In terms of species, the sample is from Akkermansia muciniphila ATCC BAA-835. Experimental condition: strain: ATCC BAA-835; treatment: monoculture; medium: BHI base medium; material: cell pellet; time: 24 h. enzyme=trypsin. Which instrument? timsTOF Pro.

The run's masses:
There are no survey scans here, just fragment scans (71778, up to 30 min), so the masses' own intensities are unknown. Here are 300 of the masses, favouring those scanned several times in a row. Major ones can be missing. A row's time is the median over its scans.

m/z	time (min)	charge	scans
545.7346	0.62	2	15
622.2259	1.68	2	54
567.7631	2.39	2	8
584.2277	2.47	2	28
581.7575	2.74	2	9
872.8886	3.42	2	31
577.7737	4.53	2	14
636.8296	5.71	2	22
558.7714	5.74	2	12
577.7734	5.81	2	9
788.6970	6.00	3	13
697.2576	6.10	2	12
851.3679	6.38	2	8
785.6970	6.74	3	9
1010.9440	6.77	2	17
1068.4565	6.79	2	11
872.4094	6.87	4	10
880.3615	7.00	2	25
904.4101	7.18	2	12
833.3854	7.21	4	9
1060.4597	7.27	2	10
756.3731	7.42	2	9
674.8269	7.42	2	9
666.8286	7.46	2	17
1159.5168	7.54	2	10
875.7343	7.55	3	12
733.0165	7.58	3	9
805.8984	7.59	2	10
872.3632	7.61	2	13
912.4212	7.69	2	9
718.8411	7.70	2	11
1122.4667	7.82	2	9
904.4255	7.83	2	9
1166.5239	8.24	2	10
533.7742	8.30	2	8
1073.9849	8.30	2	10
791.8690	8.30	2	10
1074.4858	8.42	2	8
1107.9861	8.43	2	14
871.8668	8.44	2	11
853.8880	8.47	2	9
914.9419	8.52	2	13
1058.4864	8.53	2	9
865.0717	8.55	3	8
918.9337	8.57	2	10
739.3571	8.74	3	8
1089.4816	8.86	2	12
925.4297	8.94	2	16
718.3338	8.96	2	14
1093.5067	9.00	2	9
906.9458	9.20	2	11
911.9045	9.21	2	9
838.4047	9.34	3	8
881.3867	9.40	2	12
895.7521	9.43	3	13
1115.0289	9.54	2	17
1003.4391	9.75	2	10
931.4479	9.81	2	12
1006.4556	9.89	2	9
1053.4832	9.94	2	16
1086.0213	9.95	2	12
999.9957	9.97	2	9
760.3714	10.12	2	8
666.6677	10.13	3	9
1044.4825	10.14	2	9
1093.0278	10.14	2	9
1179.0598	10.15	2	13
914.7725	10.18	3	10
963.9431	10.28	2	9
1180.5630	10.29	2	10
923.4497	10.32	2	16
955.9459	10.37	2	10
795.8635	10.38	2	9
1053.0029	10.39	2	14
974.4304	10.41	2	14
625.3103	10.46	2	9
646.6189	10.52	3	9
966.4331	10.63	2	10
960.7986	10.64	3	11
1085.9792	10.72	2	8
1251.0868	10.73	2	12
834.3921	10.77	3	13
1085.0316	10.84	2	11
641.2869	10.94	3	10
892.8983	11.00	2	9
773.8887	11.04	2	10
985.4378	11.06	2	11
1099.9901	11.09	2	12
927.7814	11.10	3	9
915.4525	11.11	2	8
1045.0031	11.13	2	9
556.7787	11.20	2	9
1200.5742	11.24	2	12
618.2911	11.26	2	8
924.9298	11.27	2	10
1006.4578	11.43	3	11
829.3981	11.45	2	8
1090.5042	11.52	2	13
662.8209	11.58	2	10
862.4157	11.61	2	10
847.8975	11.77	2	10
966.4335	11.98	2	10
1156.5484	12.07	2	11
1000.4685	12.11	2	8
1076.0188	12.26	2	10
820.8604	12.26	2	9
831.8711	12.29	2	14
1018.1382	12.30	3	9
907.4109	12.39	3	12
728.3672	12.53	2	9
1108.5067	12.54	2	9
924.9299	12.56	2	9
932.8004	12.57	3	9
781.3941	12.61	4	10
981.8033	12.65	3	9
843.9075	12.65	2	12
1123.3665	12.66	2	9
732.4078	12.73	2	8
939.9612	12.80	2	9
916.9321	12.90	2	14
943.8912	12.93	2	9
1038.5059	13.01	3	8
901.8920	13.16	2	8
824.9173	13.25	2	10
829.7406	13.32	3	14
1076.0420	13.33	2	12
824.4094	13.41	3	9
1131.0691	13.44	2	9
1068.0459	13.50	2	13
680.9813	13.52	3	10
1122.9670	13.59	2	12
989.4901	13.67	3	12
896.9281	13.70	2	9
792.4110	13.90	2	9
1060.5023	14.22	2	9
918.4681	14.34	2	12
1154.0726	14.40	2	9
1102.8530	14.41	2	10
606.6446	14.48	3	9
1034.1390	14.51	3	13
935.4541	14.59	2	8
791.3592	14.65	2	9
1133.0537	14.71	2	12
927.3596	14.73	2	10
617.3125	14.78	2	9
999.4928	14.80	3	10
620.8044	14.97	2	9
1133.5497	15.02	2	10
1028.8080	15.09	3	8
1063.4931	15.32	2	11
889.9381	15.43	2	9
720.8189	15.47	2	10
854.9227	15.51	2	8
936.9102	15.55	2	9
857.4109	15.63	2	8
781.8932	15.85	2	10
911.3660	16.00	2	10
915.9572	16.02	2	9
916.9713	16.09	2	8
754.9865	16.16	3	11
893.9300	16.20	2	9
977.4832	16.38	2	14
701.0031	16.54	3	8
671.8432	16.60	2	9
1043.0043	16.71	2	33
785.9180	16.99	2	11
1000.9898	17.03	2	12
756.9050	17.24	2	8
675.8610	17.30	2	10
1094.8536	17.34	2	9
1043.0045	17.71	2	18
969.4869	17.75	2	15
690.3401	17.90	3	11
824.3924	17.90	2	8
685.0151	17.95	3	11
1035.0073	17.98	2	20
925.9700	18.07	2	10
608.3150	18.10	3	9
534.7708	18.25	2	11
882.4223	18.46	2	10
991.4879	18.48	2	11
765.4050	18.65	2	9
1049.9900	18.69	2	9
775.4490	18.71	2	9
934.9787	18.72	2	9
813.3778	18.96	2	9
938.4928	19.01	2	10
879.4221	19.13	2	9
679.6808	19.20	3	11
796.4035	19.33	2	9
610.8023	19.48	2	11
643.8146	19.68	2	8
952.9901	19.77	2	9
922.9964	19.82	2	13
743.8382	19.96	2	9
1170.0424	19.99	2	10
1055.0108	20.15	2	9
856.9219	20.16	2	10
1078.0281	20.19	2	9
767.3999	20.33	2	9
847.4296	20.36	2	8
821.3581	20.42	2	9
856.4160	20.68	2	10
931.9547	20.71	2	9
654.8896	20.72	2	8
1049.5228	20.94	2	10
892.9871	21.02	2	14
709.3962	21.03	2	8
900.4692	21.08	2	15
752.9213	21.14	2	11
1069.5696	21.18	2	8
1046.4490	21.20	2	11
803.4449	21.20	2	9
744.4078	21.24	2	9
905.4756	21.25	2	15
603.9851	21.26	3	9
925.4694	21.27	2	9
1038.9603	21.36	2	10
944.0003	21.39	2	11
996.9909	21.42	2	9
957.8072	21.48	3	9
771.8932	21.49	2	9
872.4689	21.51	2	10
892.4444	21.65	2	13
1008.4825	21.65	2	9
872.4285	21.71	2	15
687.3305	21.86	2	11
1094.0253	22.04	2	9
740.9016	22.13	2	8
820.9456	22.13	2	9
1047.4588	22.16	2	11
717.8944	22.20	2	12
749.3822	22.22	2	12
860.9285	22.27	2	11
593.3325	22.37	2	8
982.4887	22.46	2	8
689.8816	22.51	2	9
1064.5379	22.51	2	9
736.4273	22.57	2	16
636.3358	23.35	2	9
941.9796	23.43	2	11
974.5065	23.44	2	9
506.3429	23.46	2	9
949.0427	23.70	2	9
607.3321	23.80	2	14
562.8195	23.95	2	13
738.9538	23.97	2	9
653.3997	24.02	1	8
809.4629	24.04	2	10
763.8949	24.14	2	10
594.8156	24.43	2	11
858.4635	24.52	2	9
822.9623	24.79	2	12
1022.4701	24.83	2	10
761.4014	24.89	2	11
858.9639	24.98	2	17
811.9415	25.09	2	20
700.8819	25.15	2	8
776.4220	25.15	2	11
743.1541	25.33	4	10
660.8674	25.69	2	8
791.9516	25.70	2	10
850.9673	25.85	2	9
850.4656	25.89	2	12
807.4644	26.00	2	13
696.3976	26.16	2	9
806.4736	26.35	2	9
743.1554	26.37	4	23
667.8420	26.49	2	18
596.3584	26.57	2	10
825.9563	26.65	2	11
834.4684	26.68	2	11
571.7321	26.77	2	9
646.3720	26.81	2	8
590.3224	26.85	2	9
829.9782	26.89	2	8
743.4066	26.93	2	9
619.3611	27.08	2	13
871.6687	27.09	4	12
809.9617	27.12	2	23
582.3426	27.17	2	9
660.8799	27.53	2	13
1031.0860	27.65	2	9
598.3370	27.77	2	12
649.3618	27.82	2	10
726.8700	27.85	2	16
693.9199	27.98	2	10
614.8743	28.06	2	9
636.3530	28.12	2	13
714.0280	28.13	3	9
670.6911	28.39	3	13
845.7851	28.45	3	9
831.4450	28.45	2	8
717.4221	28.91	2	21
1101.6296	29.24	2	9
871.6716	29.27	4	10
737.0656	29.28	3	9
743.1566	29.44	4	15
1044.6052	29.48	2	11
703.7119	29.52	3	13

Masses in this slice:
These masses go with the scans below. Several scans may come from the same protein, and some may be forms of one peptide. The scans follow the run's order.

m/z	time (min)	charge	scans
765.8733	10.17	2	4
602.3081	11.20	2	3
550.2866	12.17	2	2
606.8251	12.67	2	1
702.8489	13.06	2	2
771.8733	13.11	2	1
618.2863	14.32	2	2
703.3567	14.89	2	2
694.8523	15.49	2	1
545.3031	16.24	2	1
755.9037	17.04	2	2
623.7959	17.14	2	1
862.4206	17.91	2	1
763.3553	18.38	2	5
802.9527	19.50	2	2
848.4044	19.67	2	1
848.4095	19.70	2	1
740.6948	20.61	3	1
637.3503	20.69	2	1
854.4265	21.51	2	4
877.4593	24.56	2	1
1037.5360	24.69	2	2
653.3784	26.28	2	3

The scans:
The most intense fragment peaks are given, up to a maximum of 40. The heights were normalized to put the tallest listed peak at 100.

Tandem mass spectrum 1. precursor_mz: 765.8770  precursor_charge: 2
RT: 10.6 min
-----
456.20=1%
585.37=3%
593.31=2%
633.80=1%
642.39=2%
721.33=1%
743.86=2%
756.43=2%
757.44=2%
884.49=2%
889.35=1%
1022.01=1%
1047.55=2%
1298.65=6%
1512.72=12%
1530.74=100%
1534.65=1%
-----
Fragment ions: {"585.37": "y_5", "642.39": "y_6", "756.43": "y_7", "884.49": "y_8", "1047.55": "y_9", "1298.65": "y_11", "889.35": "b_7", "1530.74": "prec"}
Best match: TMNHYQNGPTVIR - very likely
Source protein: 1-deoxy-D-xylulose-5-phosphate synthase (dxs, B2UMV1)

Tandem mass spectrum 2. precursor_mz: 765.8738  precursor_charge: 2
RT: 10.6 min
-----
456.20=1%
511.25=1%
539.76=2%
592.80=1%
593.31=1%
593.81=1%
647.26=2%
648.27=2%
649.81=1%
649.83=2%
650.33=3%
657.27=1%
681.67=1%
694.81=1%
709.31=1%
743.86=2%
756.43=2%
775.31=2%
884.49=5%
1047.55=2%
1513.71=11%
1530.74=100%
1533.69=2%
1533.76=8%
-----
Same precursor as scan 1 and at about the same time. Shared peaks include scan 1's y_7, y_8 and y_9.
Fragment ions: {"756.43": "y_7", "884.49": "y_8", "1047.55": "y_9", "592.80": "y_10(2+)", "649.83": "y_11(2+)", "647.26": "b_5", "775.31": "b_6", "1530.74": "prec", "593.31": "y_10(2+) 13C", "593.81": "y_10(2+) 13C2", "650.33": "y_11(2+) 13C"}
Best match: TMNHYQNGPTVIR - very likely
Source protein: 1-deoxy-D-xylulose-5-phosphate synthase (dxs, B2UMV1)

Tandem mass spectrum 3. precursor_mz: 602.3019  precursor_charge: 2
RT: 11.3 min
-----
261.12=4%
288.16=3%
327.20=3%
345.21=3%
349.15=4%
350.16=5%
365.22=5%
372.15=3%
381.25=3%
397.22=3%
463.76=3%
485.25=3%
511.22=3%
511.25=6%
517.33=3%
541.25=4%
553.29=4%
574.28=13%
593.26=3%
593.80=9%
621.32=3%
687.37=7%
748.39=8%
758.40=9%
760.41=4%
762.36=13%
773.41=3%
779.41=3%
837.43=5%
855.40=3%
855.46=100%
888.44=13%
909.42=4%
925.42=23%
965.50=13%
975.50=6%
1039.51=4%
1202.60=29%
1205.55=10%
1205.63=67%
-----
Fragment ions: {"345.21": "y_3", "574.28": "y_5", "687.37": "y_6", "758.40": "y_7", "855.46": "y_8", "349.15": "b_3", "327.20": "y_3-18", "837.43": "y_8-18", "965.50": "y_9-18", "511.25": "internal PALDN"}
Best match: GYQPALDNPTK - near certain
Source protein: 1-deoxy-D-xylulose-5-phosphate synthase (dxs, B2UMV1)

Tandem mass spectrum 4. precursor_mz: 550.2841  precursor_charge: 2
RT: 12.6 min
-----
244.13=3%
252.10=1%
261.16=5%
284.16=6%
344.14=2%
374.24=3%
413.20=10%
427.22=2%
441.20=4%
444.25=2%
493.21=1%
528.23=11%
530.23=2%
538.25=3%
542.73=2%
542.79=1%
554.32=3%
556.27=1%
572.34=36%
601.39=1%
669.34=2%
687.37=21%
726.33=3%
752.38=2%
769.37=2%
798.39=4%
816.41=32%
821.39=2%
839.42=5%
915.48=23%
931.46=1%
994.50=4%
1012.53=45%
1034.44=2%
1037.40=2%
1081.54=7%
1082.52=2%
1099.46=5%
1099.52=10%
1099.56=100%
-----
Fragment ions: {"261.16": "y_2", "374.24": "y_3", "572.34": "y_5", "687.37": "y_6", "816.41": "y_7", "915.48": "y_8", "1012.53": "y_9", "284.16": "b_3", "413.20": "b_4", "528.23": "b_5", "726.33": "b_7", "839.42": "b_8", "244.13": "y_2-17", "798.39": "y_7-18", "821.39": "b_8-18", "1099.56": "prec", "427.22": "internal DPTL", "441.20": "internal PVED", "538.25": "internal PVEDP"}
Best match: SPVEDPTLNK - near certain
Source protein: Prepilin-type N-terminal cleavage/methylation domain-containing protein (Amuc_0563, B2UPC3)

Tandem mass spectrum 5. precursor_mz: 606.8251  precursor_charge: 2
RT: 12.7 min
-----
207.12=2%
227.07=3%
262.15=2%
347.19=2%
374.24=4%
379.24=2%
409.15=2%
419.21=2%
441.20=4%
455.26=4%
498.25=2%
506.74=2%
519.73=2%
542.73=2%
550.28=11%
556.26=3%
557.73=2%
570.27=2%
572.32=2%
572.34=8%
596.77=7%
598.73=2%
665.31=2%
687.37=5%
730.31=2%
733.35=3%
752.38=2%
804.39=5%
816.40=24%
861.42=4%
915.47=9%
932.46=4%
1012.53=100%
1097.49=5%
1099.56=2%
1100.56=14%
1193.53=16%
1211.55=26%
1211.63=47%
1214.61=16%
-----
Relative to scan 4, this peptide measures about 113.08 Da heavier. Recurring here: scan 4's y_3, y_5, y_6, y_7, y_8 and y_9.
Fragment ions: {"374.24": "y_3", "572.34": "y_5", "687.37": "y_6", "816.40": "y_7", "915.47": "y_8", "1012.53": "y_9", "1099.56": "y_10", "550.28": "y_10(2+)", "498.25": "y_9-17(2+)", "441.20": "internal PVED"}
Best match: ISPVEDPTLNK - near certain
Source protein: Prepilin-type N-terminal cleavage/methylation domain-containing protein (Amuc_0563, B2UPC3)

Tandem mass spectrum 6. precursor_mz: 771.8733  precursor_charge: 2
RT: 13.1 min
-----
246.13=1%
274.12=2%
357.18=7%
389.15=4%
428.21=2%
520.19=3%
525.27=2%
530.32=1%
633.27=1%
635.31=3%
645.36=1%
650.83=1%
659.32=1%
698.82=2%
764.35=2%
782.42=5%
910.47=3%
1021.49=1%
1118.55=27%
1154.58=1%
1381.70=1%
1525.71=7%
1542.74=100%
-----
Fragment ions: {"530.32": "y_5", "645.36": "y_6", "782.42": "y_7", "910.47": "y_8", "1154.58": "y_10", "635.31": "y_11(2+)", "274.12": "b_2", "389.15": "b_3", "520.19": "b_4", "633.27": "b_5", "698.82": "b_12(2+)", "246.13": "a_2", "1542.74": "prec"}
Best match: C(+57.02)IDMIQHDAALQK - near certain
Source protein: 1-deoxy-D-xylulose-5-phosphate synthase (dxs, B2UMV1)

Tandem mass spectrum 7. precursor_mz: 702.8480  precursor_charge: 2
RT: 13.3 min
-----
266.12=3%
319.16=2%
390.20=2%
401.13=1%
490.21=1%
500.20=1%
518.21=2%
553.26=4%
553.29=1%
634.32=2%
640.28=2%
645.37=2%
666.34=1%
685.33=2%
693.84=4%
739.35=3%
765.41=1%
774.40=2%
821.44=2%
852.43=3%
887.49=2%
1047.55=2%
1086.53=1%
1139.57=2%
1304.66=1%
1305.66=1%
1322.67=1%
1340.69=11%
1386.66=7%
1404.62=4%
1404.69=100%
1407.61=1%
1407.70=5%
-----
Fragment ions: {"319.16": "y_3", "390.20": "y_4", "553.26": "y_5", "666.34": "y_6", "765.41": "y_7", "1139.57": "y_11", "634.32": "y_12(2+)", "266.12": "b_2", "640.28": "b_6", "739.35": "b_7", "852.43": "b_8", "1086.53": "b_10", "693.84": "prec-18(2+)", "1404.69": "prec"}
Best match: HQGGIM(+15.99)VLYADGK - near certain
Source protein: Prepilin-type N-terminal cleavage/methylation domain-containing protein (Amuc_0563, B2UPC3)

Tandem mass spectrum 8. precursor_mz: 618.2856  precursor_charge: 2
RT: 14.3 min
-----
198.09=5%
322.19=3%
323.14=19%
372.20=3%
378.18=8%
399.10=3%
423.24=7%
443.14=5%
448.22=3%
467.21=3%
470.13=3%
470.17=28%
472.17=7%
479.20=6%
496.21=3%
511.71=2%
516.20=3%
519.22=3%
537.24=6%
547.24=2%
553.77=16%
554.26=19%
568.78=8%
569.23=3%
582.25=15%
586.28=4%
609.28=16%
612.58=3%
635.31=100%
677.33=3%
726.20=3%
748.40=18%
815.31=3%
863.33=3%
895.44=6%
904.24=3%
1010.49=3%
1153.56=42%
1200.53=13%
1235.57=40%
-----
Fragment ions: {"322.19": "y_2", "423.24": "y_3", "635.31": "y_5", "748.40": "y_6", "895.44": "y_7", "448.22": "y_7(2+)", "553.77": "y_9(2+)", "323.14": "b_3-18", "470.17": "b_4-18", "609.28": "prec-18(2+)", "1235.57": "prec"}
Best match: EPNM(+15.99)LPDTFR - near certain
Source protein: Prepilin-type N-terminal cleavage/methylation domain-containing protein (Amuc_0563, B2UPC3)

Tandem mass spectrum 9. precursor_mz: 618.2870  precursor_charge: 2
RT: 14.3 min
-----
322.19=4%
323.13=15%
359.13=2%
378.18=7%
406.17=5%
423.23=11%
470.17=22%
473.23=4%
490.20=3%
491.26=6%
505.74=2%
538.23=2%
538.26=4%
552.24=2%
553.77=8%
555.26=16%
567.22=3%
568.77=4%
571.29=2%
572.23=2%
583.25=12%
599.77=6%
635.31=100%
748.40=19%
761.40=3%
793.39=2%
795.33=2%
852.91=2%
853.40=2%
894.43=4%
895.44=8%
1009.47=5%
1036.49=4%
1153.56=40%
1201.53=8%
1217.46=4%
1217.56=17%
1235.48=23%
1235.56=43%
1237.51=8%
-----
Same precursor as scan 8 and at about the same time. The peaks in common include scan 8's y_2, y_3, y_5, y_6, y_7 and y_9(2+).
Fragment ions: {"322.19": "y_2", "423.23": "y_3", "538.26": "y_4", "635.31": "y_5", "748.40": "y_6", "895.44": "y_7", "1009.47": "y_8", "553.77": "y_9(2+)", "323.13": "b_3-18", "470.17": "b_4-18", "583.25": "b_5-18", "795.33": "b_7-18", "1235.56": "prec"}
Best match: EPNM(+15.99)LPDTFR - near certain
Source protein: Prepilin-type N-terminal cleavage/methylation domain-containing protein (Amuc_0563, B2UPC3)

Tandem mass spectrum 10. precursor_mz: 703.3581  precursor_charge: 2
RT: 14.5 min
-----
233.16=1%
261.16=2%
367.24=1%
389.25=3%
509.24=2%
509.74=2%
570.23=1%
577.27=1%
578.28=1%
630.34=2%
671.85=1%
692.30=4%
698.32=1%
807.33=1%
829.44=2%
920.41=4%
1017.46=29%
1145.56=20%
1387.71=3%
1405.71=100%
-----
Fragment ions: {"577.27": "y_4", "692.30": "y_5", "807.33": "y_6", "920.41": "y_7", "1017.46": "y_8", "509.24": "y_8(2+)", "1145.56": "y_9", "261.16": "b_2", "389.25": "b_3", "829.44": "b_7", "233.16": "a_2", "1405.71": "prec", "570.23": "internal PLDDE", "509.74": "y_8(2+) 13C"}
Best match: FIKPLDDEC(+57.02)IR - near certain
Source protein: 1-deoxy-D-xylulose-5-phosphate synthase (dxs, B2UMV1)

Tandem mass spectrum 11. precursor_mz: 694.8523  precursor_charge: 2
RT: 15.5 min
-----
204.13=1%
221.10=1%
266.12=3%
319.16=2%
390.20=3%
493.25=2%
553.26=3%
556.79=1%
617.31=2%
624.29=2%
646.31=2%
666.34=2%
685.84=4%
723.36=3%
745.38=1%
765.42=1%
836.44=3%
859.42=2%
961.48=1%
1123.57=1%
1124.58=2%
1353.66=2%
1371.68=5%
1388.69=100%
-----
Relative to scan 7, this peptide measures about 15.99 Da lighter. Shared peaks include scan 7's b_2, y_3, y_4, y_5, y_6 and y_7. Moved by the same mass: scan 7's b_6 to 624.29, b_7 to 723.36, b_8 to 836.44, y_11 to 1123.57.
Fragment ions: {"204.13": "y_2", "319.16": "y_3", "390.20": "y_4", "553.26": "y_5", "666.34": "y_6", "765.42": "y_7", "1123.57": "y_11", "266.12": "b_2", "493.25": "b_5", "624.29": "b_6", "723.36": "b_7", "836.44": "b_8", "617.31": "y_12-18(2+)", "685.84": "prec-18(2+)", "1388.69": "prec"}
Best match: HQGGIMVLYADGK - near certain
Source protein: Prepilin-type N-terminal cleavage/methylation domain-containing protein (Amuc_0563, B2UPC3)

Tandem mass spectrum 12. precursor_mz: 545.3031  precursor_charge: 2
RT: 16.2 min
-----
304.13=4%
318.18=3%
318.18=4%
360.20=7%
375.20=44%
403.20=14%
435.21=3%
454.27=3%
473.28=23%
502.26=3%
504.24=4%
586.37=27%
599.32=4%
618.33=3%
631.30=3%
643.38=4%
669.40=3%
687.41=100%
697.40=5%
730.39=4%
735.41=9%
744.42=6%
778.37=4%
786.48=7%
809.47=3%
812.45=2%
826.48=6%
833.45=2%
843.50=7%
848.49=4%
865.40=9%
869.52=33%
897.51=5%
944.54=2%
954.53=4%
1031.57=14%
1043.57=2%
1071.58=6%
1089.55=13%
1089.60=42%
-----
Fragment ions: {"360.20": "y_3", "473.28": "y_4", "586.37": "y_5", "687.41": "y_6", "786.48": "y_7", "869.52": "y_8", "304.13": "b_3", "403.20": "b_4", "504.24": "b_5", "669.40": "y_6-18", "599.32": "b_6-18", "375.20": "a_4", "1089.60": "prec"}
Best match: GYT(-18.01)VTLINAR - very likely
Source protein: 1-deoxy-D-xylulose-5-phosphate synthase (dxs, B2UMV1)

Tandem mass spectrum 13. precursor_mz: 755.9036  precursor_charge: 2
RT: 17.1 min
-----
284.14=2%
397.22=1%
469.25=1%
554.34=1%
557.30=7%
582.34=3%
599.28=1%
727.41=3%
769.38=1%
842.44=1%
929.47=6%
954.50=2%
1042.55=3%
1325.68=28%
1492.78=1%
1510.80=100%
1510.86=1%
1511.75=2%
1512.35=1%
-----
Fragment ions: {"557.30": "y_5", "727.41": "y_7", "842.44": "y_8", "929.47": "y_9", "1042.55": "y_10", "1325.68": "y_12", "469.25": "b_4", "582.34": "b_5", "954.50": "b_9", "554.34": "a_5", "1510.80": "prec", "397.22": "internal PWI", "599.28": "internal PWISD"}
Best match: GKPWISDGIPIDGR - very likely
Source protein: Prepilin-type N-terminal cleavage/methylation domain-containing protein (Amuc_0563, B2UPC3)

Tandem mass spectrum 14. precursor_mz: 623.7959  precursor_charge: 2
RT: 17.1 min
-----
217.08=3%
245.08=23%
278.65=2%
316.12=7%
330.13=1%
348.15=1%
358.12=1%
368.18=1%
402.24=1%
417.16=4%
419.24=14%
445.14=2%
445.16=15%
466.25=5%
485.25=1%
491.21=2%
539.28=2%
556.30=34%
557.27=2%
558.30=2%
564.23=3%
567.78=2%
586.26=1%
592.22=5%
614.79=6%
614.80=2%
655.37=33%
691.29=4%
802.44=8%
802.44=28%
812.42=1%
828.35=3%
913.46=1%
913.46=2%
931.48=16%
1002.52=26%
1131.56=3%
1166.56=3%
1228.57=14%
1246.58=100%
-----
Fragment ions: {"419.24": "y_3", "556.30": "y_4", "655.37": "y_5", "802.44": "y_6", "931.48": "y_7", "466.25": "y_7(2+)", "1002.52": "y_8", "1131.56": "y_9", "245.08": "b_2", "316.12": "b_3", "445.16": "b_4", "592.22": "b_5", "691.29": "b_6", "828.35": "b_7", "539.28": "y_4-17", "913.46": "y_7-18", "557.27": "y_9-18(2+)", "217.08": "a_2", "417.16": "a_4", "564.23": "a_5", "614.79": "prec-18(2+)", "1246.58": "prec", "330.13": "internal EAE", "348.15": "internal AEF", "368.18": "internal VHM"}
Best match: DEAEFVHMLR - near certain
Source protein: 1-deoxy-D-xylulose-5-phosphate synthase (dxs, B2UMV1)

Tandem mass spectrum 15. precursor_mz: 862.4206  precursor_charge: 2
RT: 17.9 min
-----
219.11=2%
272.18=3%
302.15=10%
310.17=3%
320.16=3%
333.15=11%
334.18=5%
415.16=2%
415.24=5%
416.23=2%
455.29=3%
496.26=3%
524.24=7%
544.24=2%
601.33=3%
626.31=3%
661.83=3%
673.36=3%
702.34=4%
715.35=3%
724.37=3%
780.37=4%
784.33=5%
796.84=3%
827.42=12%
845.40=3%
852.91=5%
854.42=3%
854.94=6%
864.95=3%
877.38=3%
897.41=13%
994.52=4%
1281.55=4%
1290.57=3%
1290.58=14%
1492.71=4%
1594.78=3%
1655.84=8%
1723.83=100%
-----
Fragment ions: {"272.18": "y_2", "601.33": "y_5", "827.42": "y_7", "524.24": "b_5", "784.33": "b_7", "897.41": "b_8", "496.26": "a_5", "1723.83": "prec"}
Best match: SHADLMEIPESELPR - very likely
Source protein: 1-deoxy-D-xylulose-5-phosphate synthase (dxs, B2UMV1)

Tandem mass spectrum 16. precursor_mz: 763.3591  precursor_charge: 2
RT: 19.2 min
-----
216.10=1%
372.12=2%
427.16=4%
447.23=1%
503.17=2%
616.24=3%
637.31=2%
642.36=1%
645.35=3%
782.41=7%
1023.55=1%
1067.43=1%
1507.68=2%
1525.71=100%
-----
Compared with scan 6, this peptide measures about 17.03 Da lighter. The peaks in common include that scan's y_6 and y_7. Moved by the same mass: scan 6's b_3 to 372.12, b_4 to 503.17, b_5 to 616.24.
Fragment ions: {"645.35": "y_6", "782.41": "y_7", "1023.55": "y_9", "372.12": "b_3", "503.17": "b_4", "616.24": "b_5", "1067.43": "b_9", "447.23": "y_8-17(2+)", "1525.71": "prec"}
Best match: C(+39.99)IDMIQHDAALQK - likely
Source protein: 1-deoxy-D-xylulose-5-phosphate synthase (dxs, B2UMV1), if the peptide is right

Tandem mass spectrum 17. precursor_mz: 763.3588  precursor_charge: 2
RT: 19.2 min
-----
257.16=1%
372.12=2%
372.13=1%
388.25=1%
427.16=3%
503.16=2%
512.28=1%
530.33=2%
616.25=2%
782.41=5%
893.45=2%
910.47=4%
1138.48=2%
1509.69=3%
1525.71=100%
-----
Compared with scan 6, the neutral mass is about 17.03 Da lighter. Recurring here: scan 6's y_5, y_7 and y_8. Moved by the same mass: that scan's b_3 to 372.12, b_4 to 503.16, b_5 to 616.25.
Fragment ions: {"388.25": "y_3", "530.33": "y_5", "782.41": "y_7", "910.47": "y_8", "512.28": "y_9(2+)", "372.12": "b_3", "503.16": "b_4", "616.25": "b_5", "257.16": "y_2-18", "893.45": "y_8-17", "1525.71": "prec"}
Best match: C(+39.99)IDMIQHDAALQK - likely
Source protein: 1-deoxy-D-xylulose-5-phosphate synthase (dxs, B2UMV1), if the peptide is right

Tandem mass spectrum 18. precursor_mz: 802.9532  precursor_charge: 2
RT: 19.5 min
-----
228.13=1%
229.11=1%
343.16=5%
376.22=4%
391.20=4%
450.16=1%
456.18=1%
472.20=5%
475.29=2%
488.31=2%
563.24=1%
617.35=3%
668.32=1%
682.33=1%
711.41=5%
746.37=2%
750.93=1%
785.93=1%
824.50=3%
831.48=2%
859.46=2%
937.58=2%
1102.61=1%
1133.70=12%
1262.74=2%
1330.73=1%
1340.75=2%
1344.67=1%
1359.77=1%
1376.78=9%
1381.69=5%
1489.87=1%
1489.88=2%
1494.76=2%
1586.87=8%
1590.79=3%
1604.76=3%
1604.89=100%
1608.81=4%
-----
Fragment ions: {"376.22": "y_3", "475.29": "y_4", "711.41": "y_6", "824.50": "y_7", "937.58": "y_8", "1133.70": "y_10", "1262.74": "y_11", "1376.78": "y_12", "1489.87": "y_13", "229.11": "b_2", "343.16": "b_3", "472.20": "b_4", "668.32": "b_6", "1330.73": "b_12", "1359.77": "y_12-17", "1604.89": "prec"}
Best match: DLNEPVILHVVTQK - near certain
Source protein: 1-deoxy-D-xylulose-5-phosphate synthase (dxs, B2UMV1)

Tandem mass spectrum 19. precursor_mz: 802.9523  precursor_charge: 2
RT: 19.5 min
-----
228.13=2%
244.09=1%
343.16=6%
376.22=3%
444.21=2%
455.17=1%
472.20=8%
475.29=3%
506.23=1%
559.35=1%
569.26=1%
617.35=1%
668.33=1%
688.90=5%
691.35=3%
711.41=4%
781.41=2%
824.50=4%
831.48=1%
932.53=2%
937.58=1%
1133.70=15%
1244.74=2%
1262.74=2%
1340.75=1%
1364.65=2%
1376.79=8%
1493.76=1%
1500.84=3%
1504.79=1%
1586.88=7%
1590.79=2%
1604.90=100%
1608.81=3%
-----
Same precursor as scan 18 and at about the same time. Shared peaks include scan 18's y_3, y_4, y_6, y_7, y_8, y_10, y_11 and y_12.
Fragment ions: {"376.22": "y_3", "475.29": "y_4", "711.41": "y_6", "824.50": "y_7", "937.58": "y_8", "1133.70": "y_10", "1262.74": "y_11", "1376.79": "y_12", "688.90": "y_12(2+)", "343.16": "b_3", "472.20": "b_4", "569.26": "b_5", "668.33": "b_6", "781.41": "b_7", "1244.74": "y_11-18", "455.17": "b_4-17", "444.21": "a_4", "1604.90": "prec"}
Best match: DLNEPVILHVVTQK - near certain
Source protein: 1-deoxy-D-xylulose-5-phosphate synthase (dxs, B2UMV1)

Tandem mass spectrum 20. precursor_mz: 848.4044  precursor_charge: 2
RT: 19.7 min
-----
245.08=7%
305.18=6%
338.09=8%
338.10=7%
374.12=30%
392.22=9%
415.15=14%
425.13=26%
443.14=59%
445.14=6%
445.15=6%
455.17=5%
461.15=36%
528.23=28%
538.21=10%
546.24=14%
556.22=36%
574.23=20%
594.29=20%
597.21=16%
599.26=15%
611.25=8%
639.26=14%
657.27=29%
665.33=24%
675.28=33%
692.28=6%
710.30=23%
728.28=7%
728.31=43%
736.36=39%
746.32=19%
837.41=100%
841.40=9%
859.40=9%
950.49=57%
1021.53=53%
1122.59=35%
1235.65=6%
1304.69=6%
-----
Fragment ions: {"305.18": "y_3", "392.22": "y_4", "594.29": "y_6", "665.33": "y_7", "736.36": "y_8", "837.41": "y_9", "950.49": "y_10", "1021.53": "y_11", "1122.59": "y_12", "245.08": "b_2", "374.12": "b_3", "461.15": "b_4", "574.23": "b_5", "675.28": "b_6", "746.32": "b_7", "859.40": "b_8", "1304.69": "y_14-18", "443.14": "b_4-18", "556.22": "b_5-18", "657.27": "b_6-18", "728.31": "b_7-18", "841.40": "b_8-18", "546.24": "a_5"}
Best match: EDESITAITAAMASGTK - near certain
Source protein: 1-deoxy-D-xylulose-5-phosphate synthase (dxs, B2UMV1)

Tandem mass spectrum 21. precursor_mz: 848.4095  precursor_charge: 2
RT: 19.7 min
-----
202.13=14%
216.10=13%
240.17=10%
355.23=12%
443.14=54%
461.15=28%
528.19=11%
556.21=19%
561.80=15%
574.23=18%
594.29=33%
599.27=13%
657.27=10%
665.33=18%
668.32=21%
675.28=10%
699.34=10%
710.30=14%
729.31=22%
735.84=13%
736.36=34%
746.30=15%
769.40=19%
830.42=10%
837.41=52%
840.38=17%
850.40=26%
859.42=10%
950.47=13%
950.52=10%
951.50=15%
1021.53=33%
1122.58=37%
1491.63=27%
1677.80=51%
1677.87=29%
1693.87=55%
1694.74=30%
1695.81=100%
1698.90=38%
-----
Same precursor as scan 20 and at about the same time. Shared peaks include scan 20's b_6, b_8, y_6, y_7, y_8, y_9, y_11 and y_12.
Fragment ions: {"594.29": "y_6", "665.33": "y_7", "736.36": "y_8", "837.41": "y_9", "950.52": "y_10", "1021.53": "y_11", "1122.58": "y_12", "561.80": "y_12(2+)", "461.15": "b_4", "574.23": "b_5", "675.28": "b_6", "859.42": "b_8", "443.14": "b_4-18", "556.21": "b_5-18", "657.27": "b_6-18", "1695.81": "prec"}
Best match: EDESITAITAAMASGTK - near certain
Source protein: 1-deoxy-D-xylulose-5-phosphate synthase (dxs, B2UMV1)

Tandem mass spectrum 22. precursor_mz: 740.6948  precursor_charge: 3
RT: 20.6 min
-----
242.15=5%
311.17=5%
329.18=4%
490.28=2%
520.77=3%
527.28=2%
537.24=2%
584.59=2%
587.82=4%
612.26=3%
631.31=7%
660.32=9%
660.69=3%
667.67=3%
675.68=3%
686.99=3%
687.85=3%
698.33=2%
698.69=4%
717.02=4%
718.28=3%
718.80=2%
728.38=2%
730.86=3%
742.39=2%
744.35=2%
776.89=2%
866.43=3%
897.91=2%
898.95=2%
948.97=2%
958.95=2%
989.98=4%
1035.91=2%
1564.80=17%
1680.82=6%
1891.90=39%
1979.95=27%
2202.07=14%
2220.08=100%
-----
Fragment ions: {"490.28": "y_4", "1564.80": "y_14", "1891.90": "y_17", "989.98": "y_18(2+)", "660.32": "y_18(3+)", "717.02": "y_20(3+)", "242.15": "b_3", "329.18": "b_4", "311.17": "b_4-18", "2220.08": "prec"}
Best match: AGLSPDDGPTHHGLFDIAMIR - toss-up
Source protein: 1-deoxy-D-xylulose-5-phosphate synthase (dxs, B2UMV1), if the peptide is right

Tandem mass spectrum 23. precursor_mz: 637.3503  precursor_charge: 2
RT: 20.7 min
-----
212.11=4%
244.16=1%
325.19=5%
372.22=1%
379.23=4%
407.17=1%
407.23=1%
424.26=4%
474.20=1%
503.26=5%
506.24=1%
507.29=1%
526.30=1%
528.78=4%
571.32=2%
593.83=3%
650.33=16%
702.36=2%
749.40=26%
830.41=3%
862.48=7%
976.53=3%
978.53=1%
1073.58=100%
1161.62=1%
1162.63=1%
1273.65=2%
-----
Fragment ions: {"244.16": "y_2", "372.22": "y_3", "503.26": "y_4", "650.33": "y_5", "749.40": "y_6", "862.48": "y_7", "976.53": "y_8", "1073.58": "y_9", "593.83": "y_10(2+)", "528.78": "y_9-17(2+)", "507.29": "b_5-18", "325.19": "internal IPN", "407.17": "internal FMQ", "424.26": "internal PNIV", "506.24": "internal VFMQ", "571.32": "internal PNIVF", "702.36": "internal PNIVFM"}
Best match: SIPNIVFMQPK - near certain
Source protein: 1-deoxy-D-xylulose-5-phosphate synthase (dxs, B2UMV1)

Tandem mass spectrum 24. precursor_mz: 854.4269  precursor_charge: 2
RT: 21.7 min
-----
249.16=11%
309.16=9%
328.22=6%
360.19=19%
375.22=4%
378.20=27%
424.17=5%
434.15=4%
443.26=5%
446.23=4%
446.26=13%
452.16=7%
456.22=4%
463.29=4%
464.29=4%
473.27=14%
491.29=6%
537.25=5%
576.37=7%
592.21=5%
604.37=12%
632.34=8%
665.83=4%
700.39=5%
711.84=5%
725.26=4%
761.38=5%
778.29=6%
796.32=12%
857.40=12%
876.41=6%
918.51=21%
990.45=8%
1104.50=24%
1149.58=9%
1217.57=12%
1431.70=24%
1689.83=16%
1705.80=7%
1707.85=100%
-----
Fragment ions: {"375.22": "y_3", "446.26": "y_4", "632.34": "y_5", "761.38": "y_6", "990.45": "y_8", "1104.50": "y_9", "1217.57": "y_10", "665.83": "y_11(2+)", "1431.70": "y_12", "378.20": "b_3", "491.29": "b_4", "604.37": "b_5", "857.40": "y_7-18", "360.19": "b_3-18", "473.27": "b_4-18", "249.16": "a_2", "463.29": "a_4", "576.37": "a_5", "1707.85": "prec", "328.22": "internal ITI"}
Best match: YITILNDNEWAIDK - near certain
Source protein: 1-deoxy-D-xylulose-5-phosphate synthase (dxs, B2UMV1)

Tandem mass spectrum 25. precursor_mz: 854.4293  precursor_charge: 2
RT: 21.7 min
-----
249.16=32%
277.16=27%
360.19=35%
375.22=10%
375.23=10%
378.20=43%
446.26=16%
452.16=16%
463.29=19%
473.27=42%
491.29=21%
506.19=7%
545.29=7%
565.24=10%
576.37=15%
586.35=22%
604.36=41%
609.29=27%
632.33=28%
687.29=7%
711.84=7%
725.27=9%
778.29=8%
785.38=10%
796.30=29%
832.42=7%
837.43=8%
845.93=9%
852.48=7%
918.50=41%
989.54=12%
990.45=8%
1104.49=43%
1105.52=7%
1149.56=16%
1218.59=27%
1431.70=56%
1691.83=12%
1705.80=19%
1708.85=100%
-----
Same precursor as scan 24 and at about the same time. Recurring here: that scan's b_4, b_5, y_3, y_4, y_5, y_8, y_9 and y_12.
Fragment ions: {"375.22": "y_3", "446.26": "y_4", "632.33": "y_5", "990.45": "y_8", "1104.49": "y_9", "609.29": "y_10(2+)", "1431.70": "y_12", "277.16": "b_2", "378.20": "b_3", "491.29": "b_4", "604.36": "b_5", "360.19": "b_3-18", "473.27": "b_4-18", "586.35": "b_5-18", "249.16": "a_2", "463.29": "a_4", "576.37": "a_5", "845.93": "prec-17(2+)"}
Best match: YITILNDNEWAIDK - near certain
Source protein: 1-deoxy-D-xylulose-5-phosphate synthase (dxs, B2UMV1)

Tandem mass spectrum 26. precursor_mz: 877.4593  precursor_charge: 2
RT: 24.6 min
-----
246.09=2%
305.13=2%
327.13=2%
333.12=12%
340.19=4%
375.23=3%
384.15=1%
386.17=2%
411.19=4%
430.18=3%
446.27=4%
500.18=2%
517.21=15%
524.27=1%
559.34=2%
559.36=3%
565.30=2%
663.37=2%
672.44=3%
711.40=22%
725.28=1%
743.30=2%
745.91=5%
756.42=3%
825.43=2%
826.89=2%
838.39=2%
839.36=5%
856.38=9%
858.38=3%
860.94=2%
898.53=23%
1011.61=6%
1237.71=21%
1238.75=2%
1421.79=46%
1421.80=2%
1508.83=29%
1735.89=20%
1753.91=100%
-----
Fragment ions: {"375.23": "y_3", "446.27": "y_4", "559.36": "y_5", "672.44": "y_6", "898.53": "y_8", "1011.61": "y_9", "1237.71": "y_11", "1421.80": "y_13", "711.40": "y_13(2+)", "1508.83": "y_14", "246.09": "b_2", "333.12": "b_3", "430.18": "b_4", "517.21": "b_5", "743.30": "b_7", "856.38": "b_8", "745.91": "y_14-18(2+)", "500.18": "b_5-17", "725.28": "b_7-18", "839.36": "b_8-17", "305.13": "a_3", "1753.91": "prec", "340.19": "internal PEL", "386.17": "internal NSPS", "524.27": "internal PSPEL"}
Best match: MNSPSPELPELLASIR - near certain
Source protein: 1-deoxy-D-xylulose-5-phosphate synthase (dxs, B2UMV1)

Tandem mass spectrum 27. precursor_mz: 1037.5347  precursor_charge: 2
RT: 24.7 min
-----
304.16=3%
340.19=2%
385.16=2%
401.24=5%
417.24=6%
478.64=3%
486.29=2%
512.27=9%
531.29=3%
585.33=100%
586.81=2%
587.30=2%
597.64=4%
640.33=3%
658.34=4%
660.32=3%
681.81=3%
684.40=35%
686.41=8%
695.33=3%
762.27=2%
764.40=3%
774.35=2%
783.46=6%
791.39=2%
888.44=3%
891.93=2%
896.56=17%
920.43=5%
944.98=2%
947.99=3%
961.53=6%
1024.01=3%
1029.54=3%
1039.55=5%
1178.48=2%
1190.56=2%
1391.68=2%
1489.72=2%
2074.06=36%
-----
Fragment ions: {"304.16": "y_2", "417.24": "y_3", "585.33": "y_5", "684.40": "y_6", "783.46": "y_7", "896.56": "y_8", "401.24": "b_4", "658.34": "b_6", "920.43": "b_8", "1489.72": "b_13", "764.40": "y_13-17(2+)", "512.27": "b_5-18", "640.33": "b_6-18", "2074.06": "prec"}
Best match: SVITEQDFEEIVVPALER - near certain
Source protein: Prepilin-type N-terminal cleavage/methylation domain-containing protein (Amuc_0563, B2UPC3)

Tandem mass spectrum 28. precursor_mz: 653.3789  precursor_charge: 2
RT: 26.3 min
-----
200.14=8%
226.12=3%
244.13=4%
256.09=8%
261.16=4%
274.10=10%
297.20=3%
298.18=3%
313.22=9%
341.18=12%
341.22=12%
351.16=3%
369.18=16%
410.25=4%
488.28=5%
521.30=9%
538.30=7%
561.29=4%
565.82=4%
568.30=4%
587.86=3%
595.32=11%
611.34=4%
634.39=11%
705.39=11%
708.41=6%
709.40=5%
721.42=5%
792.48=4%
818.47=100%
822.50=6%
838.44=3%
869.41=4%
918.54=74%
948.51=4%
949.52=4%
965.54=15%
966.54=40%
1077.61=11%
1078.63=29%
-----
Fragment ions: {"261.16": "y_2", "521.30": "y_4", "634.39": "y_5", "721.42": "y_6", "818.47": "y_7", "965.54": "y_8", "1078.63": "y_9", "341.22": "b_3", "488.28": "b_4", "244.13": "y_2-17", "948.51": "y_8-17", "200.14": "a_2", "313.22": "a_3", "298.18": "internal PSL"}
Best match: NLIFPSLLFNK - near certain
Source protein: 1-deoxy-D-xylulose-5-phosphate synthase (dxs, B2UMV1)
Likely co-fragmented peptide: ADSIPLLGPFFK, charge 2, m/z 652.86; its peaks: b_3 274.10, y_4 538.30, y_5 595.32, y_8 918.54

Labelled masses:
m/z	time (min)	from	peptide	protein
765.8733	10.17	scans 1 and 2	TMNHYQNGPTVIR	dxs
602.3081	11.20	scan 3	GYQPALDNPTK	dxs
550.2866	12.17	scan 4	SPVEDPTLNK	Prepilin-type N-terminal cleavage/methylation domain-containing protein (B2UPC3)
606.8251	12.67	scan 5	ISPVEDPTLNK	Prepilin-type N-terminal cleavage/methylation domain-containing protein (B2UPC3)
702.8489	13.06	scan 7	HQGGIM(+15.99)VLYADGK	Prepilin-type N-terminal cleavage/methylation domain-containing protein (B2UPC3)
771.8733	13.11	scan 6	C(+57.02)IDMIQHDAALQK	dxs
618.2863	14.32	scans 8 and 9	EPNM(+15.99)LPDTFR	Prepilin-type N-terminal cleavage/methylation domain-containing protein (B2UPC3)
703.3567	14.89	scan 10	FIKPLDDEC(+57.02)IR	dxs
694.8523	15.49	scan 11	HQGGIMVLYADGK	Prepilin-type N-terminal cleavage/methylation domain-containing protein (B2UPC3)
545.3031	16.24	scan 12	GYT(-18.01)VTLINAR	dxs
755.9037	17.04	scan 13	GKPWISDGIPIDGR	Prepilin-type N-terminal cleavage/methylation domain-containing protein (B2UPC3)
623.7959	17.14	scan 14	DEAEFVHMLR	dxs
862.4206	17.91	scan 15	SHADLMEIPESELPR	dxs
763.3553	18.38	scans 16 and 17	C(+39.99)IDMIQHDAALQK (uncertain)	dxs, if the peptide is right
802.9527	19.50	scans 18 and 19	DLNEPVILHVVTQK	dxs
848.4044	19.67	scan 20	EDESITAITAAMASGTK	dxs
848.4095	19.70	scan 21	EDESITAITAAMASGTK	dxs
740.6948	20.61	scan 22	AGLSPDDGPTHHGLFDIAMIR (uncertain)	dxs, if the peptide is right
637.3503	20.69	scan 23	SIPNIVFMQPK	dxs
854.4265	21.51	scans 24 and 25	YITILNDNEWAIDK	dxs
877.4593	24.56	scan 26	MNSPSPELPELLASIR	dxs
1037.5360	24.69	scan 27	SVITEQDFEEIVVPALER	Prepilin-type N-terminal cleavage/methylation domain-containing protein (B2UPC3)
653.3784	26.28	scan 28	NLIFPSLLFNK	dxs

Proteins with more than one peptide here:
- Scans 1, 2, 3, 6, 10, 12, 14, 15, 18, 19, 20, 21, 23, 24, 25, 26 and 28: 13 peptides of 1-deoxy-D-xylulose-5-phosphate synthase (dxs, B2UMV1). These scans cover residues 1-31, 175-188, 238-248, 274-287, 290-300, 336-352, 400-412, 443-476 and 531-551 of its 628 residues. Scans 16, 17 and 22 may belong here too.
- Scans 4, 5, 7, 8, 9, 11, 13 and 27: 6 peptides of Prepilin-type N-terminal cleavage/methylation domain-containing protein (Amuc_0563, B2UPC3). These scans cover residues 110-119 and 167-222 of its 227 residues.